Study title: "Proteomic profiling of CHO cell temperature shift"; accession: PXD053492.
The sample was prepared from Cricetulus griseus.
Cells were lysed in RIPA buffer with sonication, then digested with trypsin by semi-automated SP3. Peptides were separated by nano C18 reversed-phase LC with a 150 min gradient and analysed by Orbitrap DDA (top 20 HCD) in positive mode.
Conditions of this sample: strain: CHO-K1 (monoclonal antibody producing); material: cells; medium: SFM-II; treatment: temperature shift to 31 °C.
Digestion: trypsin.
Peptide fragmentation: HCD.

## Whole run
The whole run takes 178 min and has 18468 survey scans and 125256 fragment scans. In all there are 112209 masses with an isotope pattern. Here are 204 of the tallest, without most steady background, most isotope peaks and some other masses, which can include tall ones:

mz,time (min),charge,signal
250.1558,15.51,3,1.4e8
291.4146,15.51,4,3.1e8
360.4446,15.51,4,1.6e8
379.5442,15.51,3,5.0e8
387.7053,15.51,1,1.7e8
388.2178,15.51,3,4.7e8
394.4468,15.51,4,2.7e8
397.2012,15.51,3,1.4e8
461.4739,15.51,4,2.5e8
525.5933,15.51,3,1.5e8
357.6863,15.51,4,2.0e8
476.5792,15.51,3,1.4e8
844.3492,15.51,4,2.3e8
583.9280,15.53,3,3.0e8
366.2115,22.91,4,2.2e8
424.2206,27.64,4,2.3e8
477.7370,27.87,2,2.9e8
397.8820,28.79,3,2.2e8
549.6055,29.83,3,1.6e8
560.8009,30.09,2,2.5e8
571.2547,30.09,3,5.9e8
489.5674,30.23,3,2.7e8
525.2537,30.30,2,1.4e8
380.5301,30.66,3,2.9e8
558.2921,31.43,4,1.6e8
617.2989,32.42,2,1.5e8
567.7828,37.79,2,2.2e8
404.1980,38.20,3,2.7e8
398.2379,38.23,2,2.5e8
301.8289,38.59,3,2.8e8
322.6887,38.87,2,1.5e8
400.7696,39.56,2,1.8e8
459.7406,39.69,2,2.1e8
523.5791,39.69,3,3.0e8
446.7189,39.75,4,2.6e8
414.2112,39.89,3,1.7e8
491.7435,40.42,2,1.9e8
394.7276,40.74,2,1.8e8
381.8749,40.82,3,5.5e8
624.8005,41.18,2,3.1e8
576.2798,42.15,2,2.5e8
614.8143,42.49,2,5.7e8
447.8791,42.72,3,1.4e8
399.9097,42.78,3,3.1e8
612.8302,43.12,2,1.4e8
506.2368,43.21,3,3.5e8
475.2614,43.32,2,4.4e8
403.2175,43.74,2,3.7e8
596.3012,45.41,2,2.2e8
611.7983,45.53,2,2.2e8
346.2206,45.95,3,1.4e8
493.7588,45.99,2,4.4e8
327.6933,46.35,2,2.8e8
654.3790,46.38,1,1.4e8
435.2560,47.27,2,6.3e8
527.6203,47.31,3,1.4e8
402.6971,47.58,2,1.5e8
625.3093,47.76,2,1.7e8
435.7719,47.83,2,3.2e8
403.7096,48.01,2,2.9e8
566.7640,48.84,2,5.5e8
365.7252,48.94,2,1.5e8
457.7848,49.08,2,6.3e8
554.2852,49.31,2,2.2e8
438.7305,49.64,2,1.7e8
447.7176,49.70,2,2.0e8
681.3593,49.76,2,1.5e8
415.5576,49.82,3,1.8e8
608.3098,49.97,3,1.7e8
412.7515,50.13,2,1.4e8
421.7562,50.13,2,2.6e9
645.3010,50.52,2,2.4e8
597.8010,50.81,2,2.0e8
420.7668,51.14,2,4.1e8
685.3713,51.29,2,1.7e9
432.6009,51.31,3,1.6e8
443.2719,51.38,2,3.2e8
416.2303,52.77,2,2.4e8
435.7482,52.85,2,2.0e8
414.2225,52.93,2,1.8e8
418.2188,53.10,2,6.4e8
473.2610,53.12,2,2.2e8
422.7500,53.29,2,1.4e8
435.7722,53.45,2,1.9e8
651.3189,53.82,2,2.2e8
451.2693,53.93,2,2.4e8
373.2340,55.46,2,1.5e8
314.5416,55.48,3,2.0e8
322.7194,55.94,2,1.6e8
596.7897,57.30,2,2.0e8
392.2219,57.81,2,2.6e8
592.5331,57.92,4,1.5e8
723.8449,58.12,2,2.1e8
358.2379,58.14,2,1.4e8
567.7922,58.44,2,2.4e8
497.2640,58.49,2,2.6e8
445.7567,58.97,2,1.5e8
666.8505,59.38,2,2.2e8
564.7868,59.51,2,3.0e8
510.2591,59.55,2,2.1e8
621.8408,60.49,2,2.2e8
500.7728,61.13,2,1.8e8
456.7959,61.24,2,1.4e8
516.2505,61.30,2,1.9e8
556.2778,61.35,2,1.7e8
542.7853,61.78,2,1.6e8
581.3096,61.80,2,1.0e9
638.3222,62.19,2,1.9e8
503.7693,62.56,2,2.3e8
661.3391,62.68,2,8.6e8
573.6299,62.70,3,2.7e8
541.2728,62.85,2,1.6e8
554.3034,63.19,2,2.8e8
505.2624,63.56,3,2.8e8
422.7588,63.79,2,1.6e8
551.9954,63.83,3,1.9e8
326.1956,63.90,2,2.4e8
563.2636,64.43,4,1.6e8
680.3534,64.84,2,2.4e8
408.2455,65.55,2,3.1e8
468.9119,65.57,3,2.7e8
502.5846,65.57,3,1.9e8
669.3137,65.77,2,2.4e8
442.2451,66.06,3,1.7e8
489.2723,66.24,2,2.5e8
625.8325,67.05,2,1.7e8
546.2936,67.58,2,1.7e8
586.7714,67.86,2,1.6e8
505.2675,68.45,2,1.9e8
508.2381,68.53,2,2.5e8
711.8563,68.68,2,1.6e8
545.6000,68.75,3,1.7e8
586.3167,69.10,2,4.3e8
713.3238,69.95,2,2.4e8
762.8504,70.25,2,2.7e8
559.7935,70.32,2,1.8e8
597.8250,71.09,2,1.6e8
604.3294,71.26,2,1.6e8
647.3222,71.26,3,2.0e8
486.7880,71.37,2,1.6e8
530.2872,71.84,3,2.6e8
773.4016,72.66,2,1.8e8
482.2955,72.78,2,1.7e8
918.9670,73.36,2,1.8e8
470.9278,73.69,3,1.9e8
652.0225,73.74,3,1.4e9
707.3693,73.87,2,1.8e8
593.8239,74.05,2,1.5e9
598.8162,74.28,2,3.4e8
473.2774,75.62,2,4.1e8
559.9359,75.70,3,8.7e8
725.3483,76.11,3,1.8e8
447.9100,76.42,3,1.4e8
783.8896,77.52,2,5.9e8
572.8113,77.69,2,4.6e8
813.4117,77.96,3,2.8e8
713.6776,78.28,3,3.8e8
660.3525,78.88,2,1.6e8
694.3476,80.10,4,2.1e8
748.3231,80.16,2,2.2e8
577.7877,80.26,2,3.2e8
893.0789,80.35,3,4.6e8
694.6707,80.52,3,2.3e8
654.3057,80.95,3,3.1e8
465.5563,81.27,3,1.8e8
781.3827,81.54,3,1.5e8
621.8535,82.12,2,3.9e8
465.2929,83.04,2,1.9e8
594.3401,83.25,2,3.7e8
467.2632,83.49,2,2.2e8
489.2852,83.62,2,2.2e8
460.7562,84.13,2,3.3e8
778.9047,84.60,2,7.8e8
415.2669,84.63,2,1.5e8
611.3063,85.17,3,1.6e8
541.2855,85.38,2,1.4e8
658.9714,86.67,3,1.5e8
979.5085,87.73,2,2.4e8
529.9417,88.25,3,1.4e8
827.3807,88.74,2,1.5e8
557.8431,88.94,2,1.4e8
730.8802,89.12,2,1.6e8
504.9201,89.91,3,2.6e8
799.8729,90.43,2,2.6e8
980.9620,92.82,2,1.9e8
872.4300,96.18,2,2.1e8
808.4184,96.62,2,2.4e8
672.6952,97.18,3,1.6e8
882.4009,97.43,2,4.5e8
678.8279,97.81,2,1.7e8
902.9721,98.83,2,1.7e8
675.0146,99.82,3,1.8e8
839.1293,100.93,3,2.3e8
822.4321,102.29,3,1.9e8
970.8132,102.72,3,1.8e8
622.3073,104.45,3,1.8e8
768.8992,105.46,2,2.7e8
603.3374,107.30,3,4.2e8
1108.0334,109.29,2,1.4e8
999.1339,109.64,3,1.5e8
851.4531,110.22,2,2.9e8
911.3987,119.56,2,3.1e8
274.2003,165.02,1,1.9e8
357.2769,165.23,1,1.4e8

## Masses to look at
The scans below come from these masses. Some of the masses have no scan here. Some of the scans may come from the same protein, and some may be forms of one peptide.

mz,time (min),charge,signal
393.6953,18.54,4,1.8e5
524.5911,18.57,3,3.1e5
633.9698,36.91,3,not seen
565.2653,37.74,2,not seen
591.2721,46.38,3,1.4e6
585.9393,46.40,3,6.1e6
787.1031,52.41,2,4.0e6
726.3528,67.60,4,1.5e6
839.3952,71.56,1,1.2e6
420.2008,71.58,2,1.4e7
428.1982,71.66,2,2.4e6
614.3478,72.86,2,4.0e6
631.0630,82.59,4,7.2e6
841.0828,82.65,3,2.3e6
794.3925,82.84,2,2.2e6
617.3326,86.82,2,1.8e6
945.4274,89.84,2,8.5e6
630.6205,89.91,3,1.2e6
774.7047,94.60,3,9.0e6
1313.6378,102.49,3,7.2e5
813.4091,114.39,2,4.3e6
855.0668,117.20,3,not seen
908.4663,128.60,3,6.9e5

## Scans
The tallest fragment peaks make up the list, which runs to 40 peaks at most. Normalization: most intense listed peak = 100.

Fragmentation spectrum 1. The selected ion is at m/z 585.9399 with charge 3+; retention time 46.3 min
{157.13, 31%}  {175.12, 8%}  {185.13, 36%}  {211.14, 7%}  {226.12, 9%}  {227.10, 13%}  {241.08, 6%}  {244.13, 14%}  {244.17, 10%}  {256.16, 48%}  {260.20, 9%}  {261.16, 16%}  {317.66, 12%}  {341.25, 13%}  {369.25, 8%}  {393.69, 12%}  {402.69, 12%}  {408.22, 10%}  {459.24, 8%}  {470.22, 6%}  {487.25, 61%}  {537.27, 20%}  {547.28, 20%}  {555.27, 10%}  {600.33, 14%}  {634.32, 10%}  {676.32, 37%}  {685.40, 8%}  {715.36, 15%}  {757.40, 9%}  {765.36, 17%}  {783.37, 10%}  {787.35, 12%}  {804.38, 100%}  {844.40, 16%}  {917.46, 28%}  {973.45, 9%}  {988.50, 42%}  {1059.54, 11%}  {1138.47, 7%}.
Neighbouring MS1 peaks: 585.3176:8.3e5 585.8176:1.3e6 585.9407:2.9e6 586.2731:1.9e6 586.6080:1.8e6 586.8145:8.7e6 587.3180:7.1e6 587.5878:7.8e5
Putative peptide: EAKPEPMEEDLPENK
Probability: 99%
Matched peaks:
261.16 y2
487.25 y4
244.13 y4++
600.33 y5
715.36 y6
844.40 y7
973.45 y8
555.27 b5
783.37 b7
470.22 y4-NH3
408.22 b4-H2O
537.27 b5-H2O
634.32 b6-H2O
317.66 b6-H2O++
765.36 b7-H2O
1138.47 b10-H2O
Likely co-fragmented peptide: LAAIQESGVER (2+, m/z 586.81): y1 175.12, b2 185.13, b3 256.16, b4 369.25, y5 547.28, y6 676.32, y7 804.38, y9 988.50, y10 1059.54

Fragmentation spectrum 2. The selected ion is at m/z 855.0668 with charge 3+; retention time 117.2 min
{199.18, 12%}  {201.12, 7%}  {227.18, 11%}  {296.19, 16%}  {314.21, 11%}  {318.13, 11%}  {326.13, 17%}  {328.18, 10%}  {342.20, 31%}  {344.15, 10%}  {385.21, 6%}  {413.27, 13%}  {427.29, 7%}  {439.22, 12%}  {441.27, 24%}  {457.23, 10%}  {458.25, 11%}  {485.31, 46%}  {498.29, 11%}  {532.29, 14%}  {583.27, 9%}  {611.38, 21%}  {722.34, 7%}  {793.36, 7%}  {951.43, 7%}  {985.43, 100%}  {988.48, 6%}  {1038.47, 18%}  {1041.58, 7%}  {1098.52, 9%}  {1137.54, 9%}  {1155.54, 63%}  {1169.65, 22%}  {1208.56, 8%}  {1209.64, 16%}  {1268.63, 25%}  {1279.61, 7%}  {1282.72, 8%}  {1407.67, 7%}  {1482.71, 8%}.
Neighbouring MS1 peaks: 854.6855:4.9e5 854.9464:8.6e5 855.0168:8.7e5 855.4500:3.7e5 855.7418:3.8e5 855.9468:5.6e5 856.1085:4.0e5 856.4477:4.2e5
Putative peptide: (ac)-AETLSGLGDAGAAGAAAVSSAASETETR
Probability: 90%
Matched peaks:
722.34 y6
793.36 y7
951.43 y9
1038.47 y10
1137.54 y11
1208.56 y12
1279.61 y13
1407.67 y15
344.15 b3
457.23 b4
326.13 b3-H2O
439.22 b4-H2O
583.27 b6-H2O
Likely co-fragmented peptide: ILDVIGLPGEEDWPR (2+, m/z 854.94): b2 227.18, b3 342.20, b4 441.27, y3 458.25, b6 611.38, y8 985.43, y9 1098.52, y10 1155.54, y11 1268.63, y13 1482.71

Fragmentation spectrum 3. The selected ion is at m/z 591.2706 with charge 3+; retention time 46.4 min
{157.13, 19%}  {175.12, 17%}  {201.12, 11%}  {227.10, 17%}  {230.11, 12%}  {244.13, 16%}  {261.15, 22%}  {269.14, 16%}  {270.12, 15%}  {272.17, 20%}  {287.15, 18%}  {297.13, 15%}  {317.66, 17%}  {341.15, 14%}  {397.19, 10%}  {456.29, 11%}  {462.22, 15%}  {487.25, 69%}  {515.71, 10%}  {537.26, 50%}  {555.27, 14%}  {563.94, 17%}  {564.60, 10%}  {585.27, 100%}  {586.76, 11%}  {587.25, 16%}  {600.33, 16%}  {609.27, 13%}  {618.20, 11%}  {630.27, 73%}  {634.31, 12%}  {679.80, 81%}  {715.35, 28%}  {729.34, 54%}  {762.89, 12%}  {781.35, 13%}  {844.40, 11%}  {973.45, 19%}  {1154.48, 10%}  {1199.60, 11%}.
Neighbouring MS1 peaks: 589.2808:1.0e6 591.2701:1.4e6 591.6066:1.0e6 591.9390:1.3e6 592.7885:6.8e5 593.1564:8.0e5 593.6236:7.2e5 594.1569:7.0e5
Relative to scan 1, this peptide measures about 15.99 Da heavier. Shared peaks include that scan's b5, y2, y4, y4++, y5, y6, y7 and y8.
Putative peptide: EAKPEPM(ox)EEDLPENK
Probability: 99%
Matched peaks:
261.15 y2
487.25 y4
244.13 y4++
600.33 y5
715.35 y6
844.40 y7
973.45 y8
609.27 y10++
555.27 b5
537.26 b5-H2O
269.14 b5-H2O++
634.31 b6-H2O
317.66 b6-H2O++
781.35 b7-H2O
1154.48 b10-H2O
585.27 precursor-H2O+++
227.10 internal PE
341.15 internal PEN
618.20 internal PM(ox)EED

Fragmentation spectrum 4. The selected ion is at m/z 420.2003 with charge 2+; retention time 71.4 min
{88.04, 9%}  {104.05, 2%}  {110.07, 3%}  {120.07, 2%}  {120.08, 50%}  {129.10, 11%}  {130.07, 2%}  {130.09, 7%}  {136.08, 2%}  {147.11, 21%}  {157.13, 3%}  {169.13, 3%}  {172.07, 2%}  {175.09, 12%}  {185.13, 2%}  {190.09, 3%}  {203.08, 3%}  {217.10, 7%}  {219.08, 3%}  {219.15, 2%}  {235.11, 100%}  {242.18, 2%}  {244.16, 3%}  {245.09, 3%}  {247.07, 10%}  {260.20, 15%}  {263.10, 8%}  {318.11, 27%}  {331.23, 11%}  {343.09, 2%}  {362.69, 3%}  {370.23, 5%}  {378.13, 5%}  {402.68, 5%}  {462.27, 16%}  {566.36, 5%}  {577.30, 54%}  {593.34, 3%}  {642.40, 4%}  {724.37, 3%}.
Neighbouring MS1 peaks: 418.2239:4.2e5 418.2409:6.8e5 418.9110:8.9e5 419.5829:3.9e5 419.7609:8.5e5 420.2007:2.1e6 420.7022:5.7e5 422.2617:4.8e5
Putative peptide: DFDMALK
Probability: 99%
Matched peaks:
147.11 y1
260.20 y2
331.23 y3
462.27 y4
577.30 y5
724.37 y6
362.69 y6++
263.10 b2
378.13 b3
129.10 y1-H2O
130.09 y1-NH3
242.18 y2-H2O
245.09 b2-H2O
88.04 a1
235.11 a2
157.13 internal AL-CO
185.13 internal AL
203.08 internal MA
219.08 internal DM-CO
247.07 internal DM
318.11 internal DMA
104.05 Imm-M
120.08 Imm-F

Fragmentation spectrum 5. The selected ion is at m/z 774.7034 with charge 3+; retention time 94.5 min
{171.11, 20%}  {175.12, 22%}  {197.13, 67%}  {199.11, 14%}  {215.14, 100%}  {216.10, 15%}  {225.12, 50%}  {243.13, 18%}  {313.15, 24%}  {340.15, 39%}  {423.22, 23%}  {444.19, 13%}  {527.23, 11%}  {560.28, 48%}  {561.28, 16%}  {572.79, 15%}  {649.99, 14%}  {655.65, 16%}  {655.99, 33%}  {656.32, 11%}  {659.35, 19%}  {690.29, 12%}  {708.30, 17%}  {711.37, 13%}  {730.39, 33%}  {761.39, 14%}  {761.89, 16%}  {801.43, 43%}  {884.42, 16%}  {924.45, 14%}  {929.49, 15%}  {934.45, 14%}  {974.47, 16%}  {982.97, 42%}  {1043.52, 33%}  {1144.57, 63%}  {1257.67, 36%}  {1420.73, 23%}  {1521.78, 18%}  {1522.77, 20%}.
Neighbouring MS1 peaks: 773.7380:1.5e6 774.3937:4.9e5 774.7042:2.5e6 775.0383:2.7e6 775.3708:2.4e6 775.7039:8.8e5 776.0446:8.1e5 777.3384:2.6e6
Putative peptide: ELDPTNMTYITNQAAVHFEK
Probability: 99%
Matched peaks:
423.22 y3
560.28 y4
659.35 y5
730.39 y6
801.43 y7
929.49 y8
1043.52 y9
1144.57 y10
572.79 y10++
1257.67 y11
1420.73 y12
1521.78 y13
761.39 y13++
934.45 y16++
982.97 y17++
655.65 y17+++
243.13 b2
974.47 y17-NH3++
225.12 b2-H2O
340.15 b3-H2O
215.14 a2
171.11 internal AV
199.11 internal PT
216.10 internal TN
313.15 internal PTN
444.19 internal PTNM
708.30 internal PTNMTY
655.99 y17+++ iso1
761.89 y13++ iso1
1522.77 y13 iso1

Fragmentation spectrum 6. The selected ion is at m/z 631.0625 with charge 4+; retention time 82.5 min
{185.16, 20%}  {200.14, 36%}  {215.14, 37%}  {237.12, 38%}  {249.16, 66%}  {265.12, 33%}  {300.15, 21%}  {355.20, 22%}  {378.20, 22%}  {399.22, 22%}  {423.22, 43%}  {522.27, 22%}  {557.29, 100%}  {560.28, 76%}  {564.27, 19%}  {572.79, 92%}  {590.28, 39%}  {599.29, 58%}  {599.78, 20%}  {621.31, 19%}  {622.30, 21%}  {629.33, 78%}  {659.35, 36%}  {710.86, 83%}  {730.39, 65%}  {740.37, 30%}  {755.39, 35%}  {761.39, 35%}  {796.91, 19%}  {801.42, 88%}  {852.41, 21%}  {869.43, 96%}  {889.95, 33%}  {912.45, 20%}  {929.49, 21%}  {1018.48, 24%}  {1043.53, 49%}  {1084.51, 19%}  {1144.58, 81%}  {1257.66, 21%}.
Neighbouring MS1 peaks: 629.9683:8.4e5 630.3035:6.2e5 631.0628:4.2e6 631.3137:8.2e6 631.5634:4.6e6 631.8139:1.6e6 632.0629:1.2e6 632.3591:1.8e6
Compared with scan 5, the neutral mass is about 199.13 Da heavier. Recurring here: that scan's y6, y7, y8, y9, y10, y10++, y11 and y13++.
Putative peptide: AKELDPTNMTYITNQAAVHFEK
Probability: 99%
Matched peaks:
423.22 y3
560.28 y4
659.35 y5
730.39 y6
801.42 y7
929.49 y8
1043.53 y9
522.27 y9++
1144.58 y10
572.79 y10++
1257.66 y11
629.33 y11++
710.86 y12++
761.39 y13++
200.14 b2
557.29 b5
755.39 b7
378.20 b7++
869.43 b8
912.45 y8-NH3
564.27 y10-NH3++
852.41 b8-NH3
1084.51 b10-NH3
215.14 internal IT
237.12 internal TY-CO
265.12 internal TY

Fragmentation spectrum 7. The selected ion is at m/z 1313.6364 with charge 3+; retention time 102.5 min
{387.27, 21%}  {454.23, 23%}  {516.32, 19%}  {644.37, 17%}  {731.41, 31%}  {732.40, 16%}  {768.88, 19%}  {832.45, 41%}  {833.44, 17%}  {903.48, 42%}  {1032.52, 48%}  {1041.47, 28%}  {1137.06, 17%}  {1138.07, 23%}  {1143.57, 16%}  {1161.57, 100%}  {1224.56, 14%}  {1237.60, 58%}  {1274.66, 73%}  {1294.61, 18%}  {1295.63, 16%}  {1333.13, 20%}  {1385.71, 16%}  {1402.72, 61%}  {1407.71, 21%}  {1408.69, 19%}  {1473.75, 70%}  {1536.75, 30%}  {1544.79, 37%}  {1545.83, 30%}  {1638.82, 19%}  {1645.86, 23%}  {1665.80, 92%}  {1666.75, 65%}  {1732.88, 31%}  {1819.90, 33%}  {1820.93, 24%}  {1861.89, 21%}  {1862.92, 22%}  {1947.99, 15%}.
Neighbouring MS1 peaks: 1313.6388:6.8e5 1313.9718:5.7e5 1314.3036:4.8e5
Putative peptide: LAGGGPGMDREPVGLEEPVEQSSTAAQLEEATSQELVR as its M+1 isotope
Probability: 98%
Matched peaks:
387.27 y3
516.32 y4
644.37 y5
731.41 y6
832.45 y7
903.48 y8
1032.52 y9
1161.57 y10
1274.66 y11
1402.72 y12
1473.75 y13
1544.79 y14
1645.86 y15
1732.88 y16
1819.90 y17
1947.99 y18
1137.06 y21++
1041.47 b11
1237.60 b13
1294.61 b14
1407.71 b15
1536.75 b16
768.88 b16++
1665.80 b17
1861.89 b19
1143.57 y10-H2O
1385.71 y12-NH3
1224.56 b25-NH3++
454.23 internal PVEQ

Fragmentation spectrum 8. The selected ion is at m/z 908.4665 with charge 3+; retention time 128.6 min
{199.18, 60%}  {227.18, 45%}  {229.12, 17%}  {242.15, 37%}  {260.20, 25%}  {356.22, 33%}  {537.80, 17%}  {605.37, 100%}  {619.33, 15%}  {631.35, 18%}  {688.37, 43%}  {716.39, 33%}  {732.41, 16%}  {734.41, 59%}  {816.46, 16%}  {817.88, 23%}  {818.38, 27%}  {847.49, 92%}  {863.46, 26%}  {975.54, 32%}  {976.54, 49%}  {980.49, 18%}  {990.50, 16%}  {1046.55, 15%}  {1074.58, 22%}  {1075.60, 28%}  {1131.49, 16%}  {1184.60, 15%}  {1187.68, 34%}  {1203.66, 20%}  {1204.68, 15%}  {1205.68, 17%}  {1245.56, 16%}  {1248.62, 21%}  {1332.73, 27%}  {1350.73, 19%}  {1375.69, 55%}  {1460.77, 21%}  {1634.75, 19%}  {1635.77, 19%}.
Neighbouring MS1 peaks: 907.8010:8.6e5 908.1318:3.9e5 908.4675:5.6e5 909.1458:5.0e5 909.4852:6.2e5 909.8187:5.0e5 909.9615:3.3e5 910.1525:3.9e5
Putative peptide: LLEFQLALKDCEECIQLEPTFIK
Probability: 90%
Matched peaks:
260.20 y2
605.37 y5
734.41 y6
847.49 y7
990.50 y17++
1184.60 y20++
227.18 b2
356.22 b3
631.35 b5
1635.77 b14
818.38 b14++
716.39 y6-H2O
199.18 a2
242.15 internal QL

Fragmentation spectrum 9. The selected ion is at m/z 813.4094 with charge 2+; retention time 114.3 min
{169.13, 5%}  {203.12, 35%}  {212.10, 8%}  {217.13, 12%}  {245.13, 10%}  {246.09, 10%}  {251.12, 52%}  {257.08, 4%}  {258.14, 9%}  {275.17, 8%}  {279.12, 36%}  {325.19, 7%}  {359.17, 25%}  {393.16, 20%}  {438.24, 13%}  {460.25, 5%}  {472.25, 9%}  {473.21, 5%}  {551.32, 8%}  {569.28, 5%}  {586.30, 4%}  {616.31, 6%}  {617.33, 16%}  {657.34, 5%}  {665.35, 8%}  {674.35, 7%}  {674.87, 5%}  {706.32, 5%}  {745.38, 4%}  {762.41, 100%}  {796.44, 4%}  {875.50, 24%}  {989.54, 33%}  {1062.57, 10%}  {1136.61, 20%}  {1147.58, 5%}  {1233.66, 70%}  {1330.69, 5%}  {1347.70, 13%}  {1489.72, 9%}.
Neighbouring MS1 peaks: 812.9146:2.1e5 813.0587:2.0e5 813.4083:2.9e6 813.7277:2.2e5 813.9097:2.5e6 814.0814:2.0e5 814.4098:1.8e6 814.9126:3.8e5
Putative peptide: FMNPFNLPNLYQK
Probability: 99%
Matched peaks:
275.17 y2
438.24 y3
551.32 y4
665.35 y5
762.41 y6
875.50 y7
989.54 y8
1136.61 y9
1233.66 y10
617.33 y10++
1347.70 y11
674.35 y11++
279.12 b2
393.16 b3
258.14 y2-NH3
745.38 y6-NH3
251.12 a2
212.10 internal NP
217.13 internal PF-CO
245.13 internal PF
246.09 internal MN
325.19 internal NLP
359.17 internal NPF
472.25 internal PFNL
473.21 internal NPFN
616.31 internal PNLYQ

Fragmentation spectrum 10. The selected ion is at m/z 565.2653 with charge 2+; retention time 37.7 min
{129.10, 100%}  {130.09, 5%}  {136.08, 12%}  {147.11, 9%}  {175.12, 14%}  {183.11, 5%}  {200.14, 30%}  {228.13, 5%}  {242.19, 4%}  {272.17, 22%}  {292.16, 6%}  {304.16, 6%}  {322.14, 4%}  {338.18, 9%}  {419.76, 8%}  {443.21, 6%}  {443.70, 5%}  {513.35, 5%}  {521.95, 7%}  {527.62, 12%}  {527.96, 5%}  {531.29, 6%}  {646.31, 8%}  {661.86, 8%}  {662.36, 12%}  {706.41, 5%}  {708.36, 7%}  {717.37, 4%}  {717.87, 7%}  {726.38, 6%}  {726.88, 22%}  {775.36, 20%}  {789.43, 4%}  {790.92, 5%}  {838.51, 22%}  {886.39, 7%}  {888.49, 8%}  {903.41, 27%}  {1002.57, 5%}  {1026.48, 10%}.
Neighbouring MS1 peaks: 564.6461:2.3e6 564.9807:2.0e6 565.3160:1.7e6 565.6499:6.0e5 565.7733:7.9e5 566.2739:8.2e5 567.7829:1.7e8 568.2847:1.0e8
Putative peptide: GNSYFKEER
Probability: 65%
Matched peaks:
175.12 y1
304.16 y2
708.36 y5
136.08 Imm-Y

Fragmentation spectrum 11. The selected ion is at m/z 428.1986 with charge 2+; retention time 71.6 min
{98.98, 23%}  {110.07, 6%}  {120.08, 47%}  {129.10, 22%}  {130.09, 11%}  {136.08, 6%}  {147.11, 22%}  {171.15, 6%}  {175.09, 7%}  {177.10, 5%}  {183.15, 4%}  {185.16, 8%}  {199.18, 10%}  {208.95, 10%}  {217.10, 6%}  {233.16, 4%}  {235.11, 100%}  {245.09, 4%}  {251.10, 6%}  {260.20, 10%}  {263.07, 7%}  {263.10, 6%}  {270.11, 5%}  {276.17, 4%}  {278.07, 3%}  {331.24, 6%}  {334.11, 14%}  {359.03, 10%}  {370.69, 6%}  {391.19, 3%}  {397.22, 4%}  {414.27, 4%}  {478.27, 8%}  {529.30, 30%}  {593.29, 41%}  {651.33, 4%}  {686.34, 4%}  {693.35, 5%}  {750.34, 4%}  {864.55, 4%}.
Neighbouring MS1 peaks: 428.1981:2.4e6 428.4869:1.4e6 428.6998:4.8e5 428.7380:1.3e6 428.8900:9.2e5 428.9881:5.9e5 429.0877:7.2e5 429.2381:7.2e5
Relative to scan 4, the neutral mass is about 16.00 Da heavier. The peaks in common include that scan's b2, y1, y2 and y3. Moved by the same mass, divided by the ion's charge: scan 4's y4 to 478.27, y5 to 593.29, y6++ to 370.69.
Putative peptide: DFDM(ox)ALK
Probability: 99%
Matched peaks:
147.11 y1
260.20 y2
331.24 y3
478.27 y4
593.29 y5
370.69 y6++
263.10 b2
129.10 y1-H2O
130.09 y1-NH3
414.27 y4-CH4SO
529.30 y5-CH4SO
245.09 b2-H2O
235.11 a2
263.07 internal DM(ox)
334.11 internal DM(ox)A
120.08 Imm-F

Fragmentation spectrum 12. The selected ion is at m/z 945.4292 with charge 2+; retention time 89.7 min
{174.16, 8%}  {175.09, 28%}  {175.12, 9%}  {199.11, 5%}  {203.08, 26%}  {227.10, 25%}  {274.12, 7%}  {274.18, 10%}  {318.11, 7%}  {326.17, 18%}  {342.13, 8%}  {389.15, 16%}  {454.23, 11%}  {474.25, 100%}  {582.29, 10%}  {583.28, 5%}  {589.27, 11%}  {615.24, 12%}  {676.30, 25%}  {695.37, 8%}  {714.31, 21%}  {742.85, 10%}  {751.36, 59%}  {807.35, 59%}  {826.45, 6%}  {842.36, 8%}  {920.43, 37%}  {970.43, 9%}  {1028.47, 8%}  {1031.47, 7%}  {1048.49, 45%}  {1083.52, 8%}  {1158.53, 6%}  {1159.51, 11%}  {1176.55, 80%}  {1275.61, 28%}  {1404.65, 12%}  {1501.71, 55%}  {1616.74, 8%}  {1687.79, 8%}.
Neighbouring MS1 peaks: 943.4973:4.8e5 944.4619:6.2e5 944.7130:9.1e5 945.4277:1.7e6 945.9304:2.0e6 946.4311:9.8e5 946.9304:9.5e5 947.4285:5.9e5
Putative peptide: AMADPEVQQIMSDPAMR
Probability: 99%
Matched peaks:
175.12 y1
474.25 y4
589.27 y5
676.30 y6
807.35 y7
920.43 y8
1048.49 y9
1176.55 y10
1275.61 y11
1404.65 y12
1501.71 y13
751.36 y13++
1616.74 y14
1687.79 y15
203.08 b2
274.12 b3
389.15 b4
615.24 b6
714.31 b7
842.36 b8
970.43 b9
1083.52 b10
1031.47 y9-NH3
1158.53 y10-H2O
1159.51 y10-NH3
742.85 y13-NH3++
175.09 a2
199.11 internal PE-CO
227.10 internal PE
318.11 internal MAD
326.17 internal PEV
342.13 internal DPE
454.23 internal PEVQ
582.29 internal PEVQQ
695.37 internal PEVQQI

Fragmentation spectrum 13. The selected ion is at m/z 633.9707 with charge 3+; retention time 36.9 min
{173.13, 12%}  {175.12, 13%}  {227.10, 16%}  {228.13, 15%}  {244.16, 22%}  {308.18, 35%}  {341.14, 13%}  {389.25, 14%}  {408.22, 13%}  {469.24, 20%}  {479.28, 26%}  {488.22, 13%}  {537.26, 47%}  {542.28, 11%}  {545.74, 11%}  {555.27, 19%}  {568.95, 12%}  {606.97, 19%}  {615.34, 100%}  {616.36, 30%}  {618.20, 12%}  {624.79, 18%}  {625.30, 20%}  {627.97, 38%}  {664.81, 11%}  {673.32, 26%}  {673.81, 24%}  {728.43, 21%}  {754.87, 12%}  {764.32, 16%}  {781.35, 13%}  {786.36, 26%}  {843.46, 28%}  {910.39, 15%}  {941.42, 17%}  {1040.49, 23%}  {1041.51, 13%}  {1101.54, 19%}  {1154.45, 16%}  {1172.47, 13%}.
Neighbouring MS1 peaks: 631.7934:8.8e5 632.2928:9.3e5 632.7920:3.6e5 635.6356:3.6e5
Relative to scan 3, the neutral mass is about 128.10 Da heavier. Shared peaks include scan 3's b5. Moved by the same mass, divided by the ion's charge: scan 3's y2 to 389.25 (y3 here), y4 to 615.34 (y5 here), y4++ to 308.18 (y5++ here), y5 to 728.43 (y6 here), y6 to 843.46 (y7 here).
Putative peptide: EAKPEPM(ox)EEDLPENKK
Probability: 99%
Matched peaks:
389.25 y3
615.34 y5
308.18 y5++
728.43 y6
843.46 y7
1101.54 y9
624.79 y10++
673.32 y11++
786.36 y13++
555.27 b5
1172.47 b10
664.81 y11-NH3++
408.22 b4-H2O
537.26 b5-H2O
781.35 b7-H2O
910.39 b8-H2O
1154.45 b10-H2O
627.97 precursor-H2O+++
227.10 internal PE
341.14 internal PEN
618.20 internal PM(ox)EED
625.30 y10++ iso1

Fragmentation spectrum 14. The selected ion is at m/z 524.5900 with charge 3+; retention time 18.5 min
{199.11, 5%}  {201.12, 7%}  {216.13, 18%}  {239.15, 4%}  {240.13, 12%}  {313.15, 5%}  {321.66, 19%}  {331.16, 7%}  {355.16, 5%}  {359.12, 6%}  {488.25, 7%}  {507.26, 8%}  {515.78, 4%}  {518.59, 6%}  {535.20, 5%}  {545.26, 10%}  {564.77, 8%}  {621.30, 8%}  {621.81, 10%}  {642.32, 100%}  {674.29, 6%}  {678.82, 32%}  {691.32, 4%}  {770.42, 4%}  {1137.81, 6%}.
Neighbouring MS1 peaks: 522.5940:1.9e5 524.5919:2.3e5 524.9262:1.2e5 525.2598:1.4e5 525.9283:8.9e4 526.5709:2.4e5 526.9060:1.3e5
Putative peptide: SKDLDDQKPGPSER
Probability: 99%
Matched peaks:
488.25 y4
545.26 y5
642.32 y6
321.66 y6++
770.42 y7
507.26 y9++
564.77 y10++
621.30 y11++
678.82 y12++
216.13 b2
331.16 b3
674.29 b6
199.11 b2-NH3
313.15 b3-H2O
518.59 precursor-H2O+++
359.12 internal DDQ

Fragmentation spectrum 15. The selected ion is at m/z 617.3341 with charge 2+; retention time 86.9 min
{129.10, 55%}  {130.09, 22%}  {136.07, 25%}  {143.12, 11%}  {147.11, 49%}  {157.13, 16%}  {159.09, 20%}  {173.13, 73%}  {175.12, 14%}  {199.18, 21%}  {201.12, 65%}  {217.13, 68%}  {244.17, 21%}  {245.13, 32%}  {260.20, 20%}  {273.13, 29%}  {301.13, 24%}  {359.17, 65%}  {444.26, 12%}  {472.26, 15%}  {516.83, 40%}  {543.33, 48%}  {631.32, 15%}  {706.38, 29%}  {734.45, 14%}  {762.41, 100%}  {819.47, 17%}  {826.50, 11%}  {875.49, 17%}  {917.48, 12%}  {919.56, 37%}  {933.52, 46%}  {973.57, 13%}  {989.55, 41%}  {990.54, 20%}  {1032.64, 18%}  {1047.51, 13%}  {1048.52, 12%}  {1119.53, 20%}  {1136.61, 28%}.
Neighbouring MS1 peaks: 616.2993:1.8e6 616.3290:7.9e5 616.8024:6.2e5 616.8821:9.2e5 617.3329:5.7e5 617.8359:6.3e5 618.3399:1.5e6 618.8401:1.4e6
Compared with scan 9, this peptide measures about 392.15 Da lighter. The peaks in common include scan 9's y6, y7 and y9.
Putative peptide: PFNLPNLYQK
Probability: 99%
Matched peaks:
147.11 y1
762.41 y6
875.49 y7
1136.61 y9
245.13 b2
359.17 b3
472.26 b4
129.10 y1-H2O
130.09 y1-NH3
217.13 a2
444.26 a4
136.07 Imm-Y

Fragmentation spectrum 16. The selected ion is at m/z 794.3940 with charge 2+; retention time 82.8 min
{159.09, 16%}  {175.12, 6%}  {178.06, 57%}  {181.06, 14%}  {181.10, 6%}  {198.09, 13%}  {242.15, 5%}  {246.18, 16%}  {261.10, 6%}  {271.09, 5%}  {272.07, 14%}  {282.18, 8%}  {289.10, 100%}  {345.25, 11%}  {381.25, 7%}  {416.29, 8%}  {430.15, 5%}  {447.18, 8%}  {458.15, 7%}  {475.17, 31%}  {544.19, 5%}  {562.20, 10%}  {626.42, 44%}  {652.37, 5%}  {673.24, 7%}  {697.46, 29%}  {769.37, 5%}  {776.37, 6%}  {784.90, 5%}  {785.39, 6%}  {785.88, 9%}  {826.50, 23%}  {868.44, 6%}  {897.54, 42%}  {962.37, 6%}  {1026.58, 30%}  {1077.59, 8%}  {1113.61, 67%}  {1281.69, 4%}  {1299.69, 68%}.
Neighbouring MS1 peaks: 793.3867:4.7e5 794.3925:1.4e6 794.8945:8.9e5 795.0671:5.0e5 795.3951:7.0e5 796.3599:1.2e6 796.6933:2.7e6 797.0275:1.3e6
Putative peptide: C(cam)QWSEAEAPLAVVK
Probability: 99%
Matched peaks:
246.18 y2
345.25 y3
416.29 y4
626.42 y6
697.46 y7
826.50 y8
897.54 y9
1026.58 y10
1113.61 y11
1299.69 y12
289.10 b2
475.17 b3
562.20 b4
962.37 b8
1281.69 y12-H2O
271.09 b2-H2O
272.07 b2-NH3
458.15 b3-NH3
544.19 b4-H2O
673.24 b5-H2O
261.10 a2
447.18 a3
785.39 precursor-H2O++
785.88 precursor-NH3++
282.18 internal APL
381.25 internal PLAV
159.09 Imm-W

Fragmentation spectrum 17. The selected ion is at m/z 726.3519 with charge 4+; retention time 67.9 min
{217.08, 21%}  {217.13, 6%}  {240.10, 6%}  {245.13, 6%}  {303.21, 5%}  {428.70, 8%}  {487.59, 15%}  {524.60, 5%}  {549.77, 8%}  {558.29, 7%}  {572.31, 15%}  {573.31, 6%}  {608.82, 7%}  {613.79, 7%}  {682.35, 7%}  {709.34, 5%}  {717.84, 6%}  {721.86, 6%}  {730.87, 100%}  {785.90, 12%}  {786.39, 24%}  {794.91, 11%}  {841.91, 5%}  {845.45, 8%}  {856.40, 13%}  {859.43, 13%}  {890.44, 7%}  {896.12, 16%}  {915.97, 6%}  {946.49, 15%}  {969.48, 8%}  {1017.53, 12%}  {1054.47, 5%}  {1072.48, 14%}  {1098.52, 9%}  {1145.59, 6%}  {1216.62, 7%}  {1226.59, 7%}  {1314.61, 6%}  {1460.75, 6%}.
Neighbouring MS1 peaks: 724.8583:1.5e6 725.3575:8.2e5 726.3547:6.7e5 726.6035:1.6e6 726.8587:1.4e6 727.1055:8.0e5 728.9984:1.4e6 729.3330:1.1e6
Putative peptide: SEPVKEEGSELEQPFAQATSSVGPDRK
Probability: 99%
Matched peaks:
303.21 y2
572.31 y5
845.45 y8
946.49 y9
1017.53 y10
1145.59 y11
1216.62 y12
608.82 y12++
682.35 y13++
1460.75 y14
730.87 y14++
487.59 y14+++
794.91 y15++
859.43 y16++
915.97 y17++
896.12 y25+++
217.08 b2
856.40 b8
428.70 b8++
1072.48 b10
1314.61 b12
785.90 y15-H2O++
786.39 y15-NH3++
1054.47 b10-H2O
721.86 precursor-H2O++++
217.13 internal PF-CO
245.13 internal PF

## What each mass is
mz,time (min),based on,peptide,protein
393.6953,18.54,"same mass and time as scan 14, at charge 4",SKDLDDQKPGPSER,Safb
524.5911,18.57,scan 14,SKDLDDQKPGPSER,Safb
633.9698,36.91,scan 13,EAKPEPM(ox)EEDLPENKK,STIP1
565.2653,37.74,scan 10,GNSYFKEER (uncertain),"STIP1, if the peptide is right"
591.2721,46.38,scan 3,EAKPEPM(ox)EEDLPENK,STIP1
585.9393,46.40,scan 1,EAKPEPMEEDLPENK,STIP1
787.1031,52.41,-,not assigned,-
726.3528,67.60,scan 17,SEPVKEEGSELEQPFAQATSSVGPDRK,Safb
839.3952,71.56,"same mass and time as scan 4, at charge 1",DFDMALK,STIP1
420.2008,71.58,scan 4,DFDMALK,STIP1
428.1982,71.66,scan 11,DFDM(ox)ALK,STIP1
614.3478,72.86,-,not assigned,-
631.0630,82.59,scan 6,AKELDPTNMTYITNQAAVHFEK,STIP1
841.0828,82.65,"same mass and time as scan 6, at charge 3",AKELDPTNMTYITNQAAVHFEK,STIP1
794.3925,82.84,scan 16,C(cam)QWSEAEAPLAVVK,Safb
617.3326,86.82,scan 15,PFNLPNLYQK,STIP1
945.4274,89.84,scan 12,AMADPEVQQIMSDPAMR,STIP1
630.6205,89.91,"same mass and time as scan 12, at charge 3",AMADPEVQQIMSDPAMR,STIP1
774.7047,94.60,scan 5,ELDPTNMTYITNQAAVHFEK,STIP1
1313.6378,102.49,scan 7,LAGGGPGMDREPVGLEEPVEQSSTAAQLEEATSQELVR as its M+1 isotope,a variant or close relative of Safb
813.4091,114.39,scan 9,FMNPFNLPNLYQK,STIP1
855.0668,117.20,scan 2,(ac)-AETLSGLGDAGAAGAAAVSSAASETETR,Safb
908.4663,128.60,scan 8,LLEFQLALKDCEECIQLEPTFIK,STIP1

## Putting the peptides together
- Scans 1, 3, 4, 5, 6, 8, 9, 11, 12, 13 and 15: 9 peptides of Stress-induced-phosphoprotein 1 (STIP1, O54981). These scans cover residues 124-136, 208-223, 240-246, 251-272, 407-429 and 489-505 of its 543 residues. Scan 10 may belong here too.
- Scans 2, 7, 14, 16 and 17: 5 peptides of Scaffold attachment factor B1 isoform X2 (Safb, A0A9J7FZ43) or of its close relatives.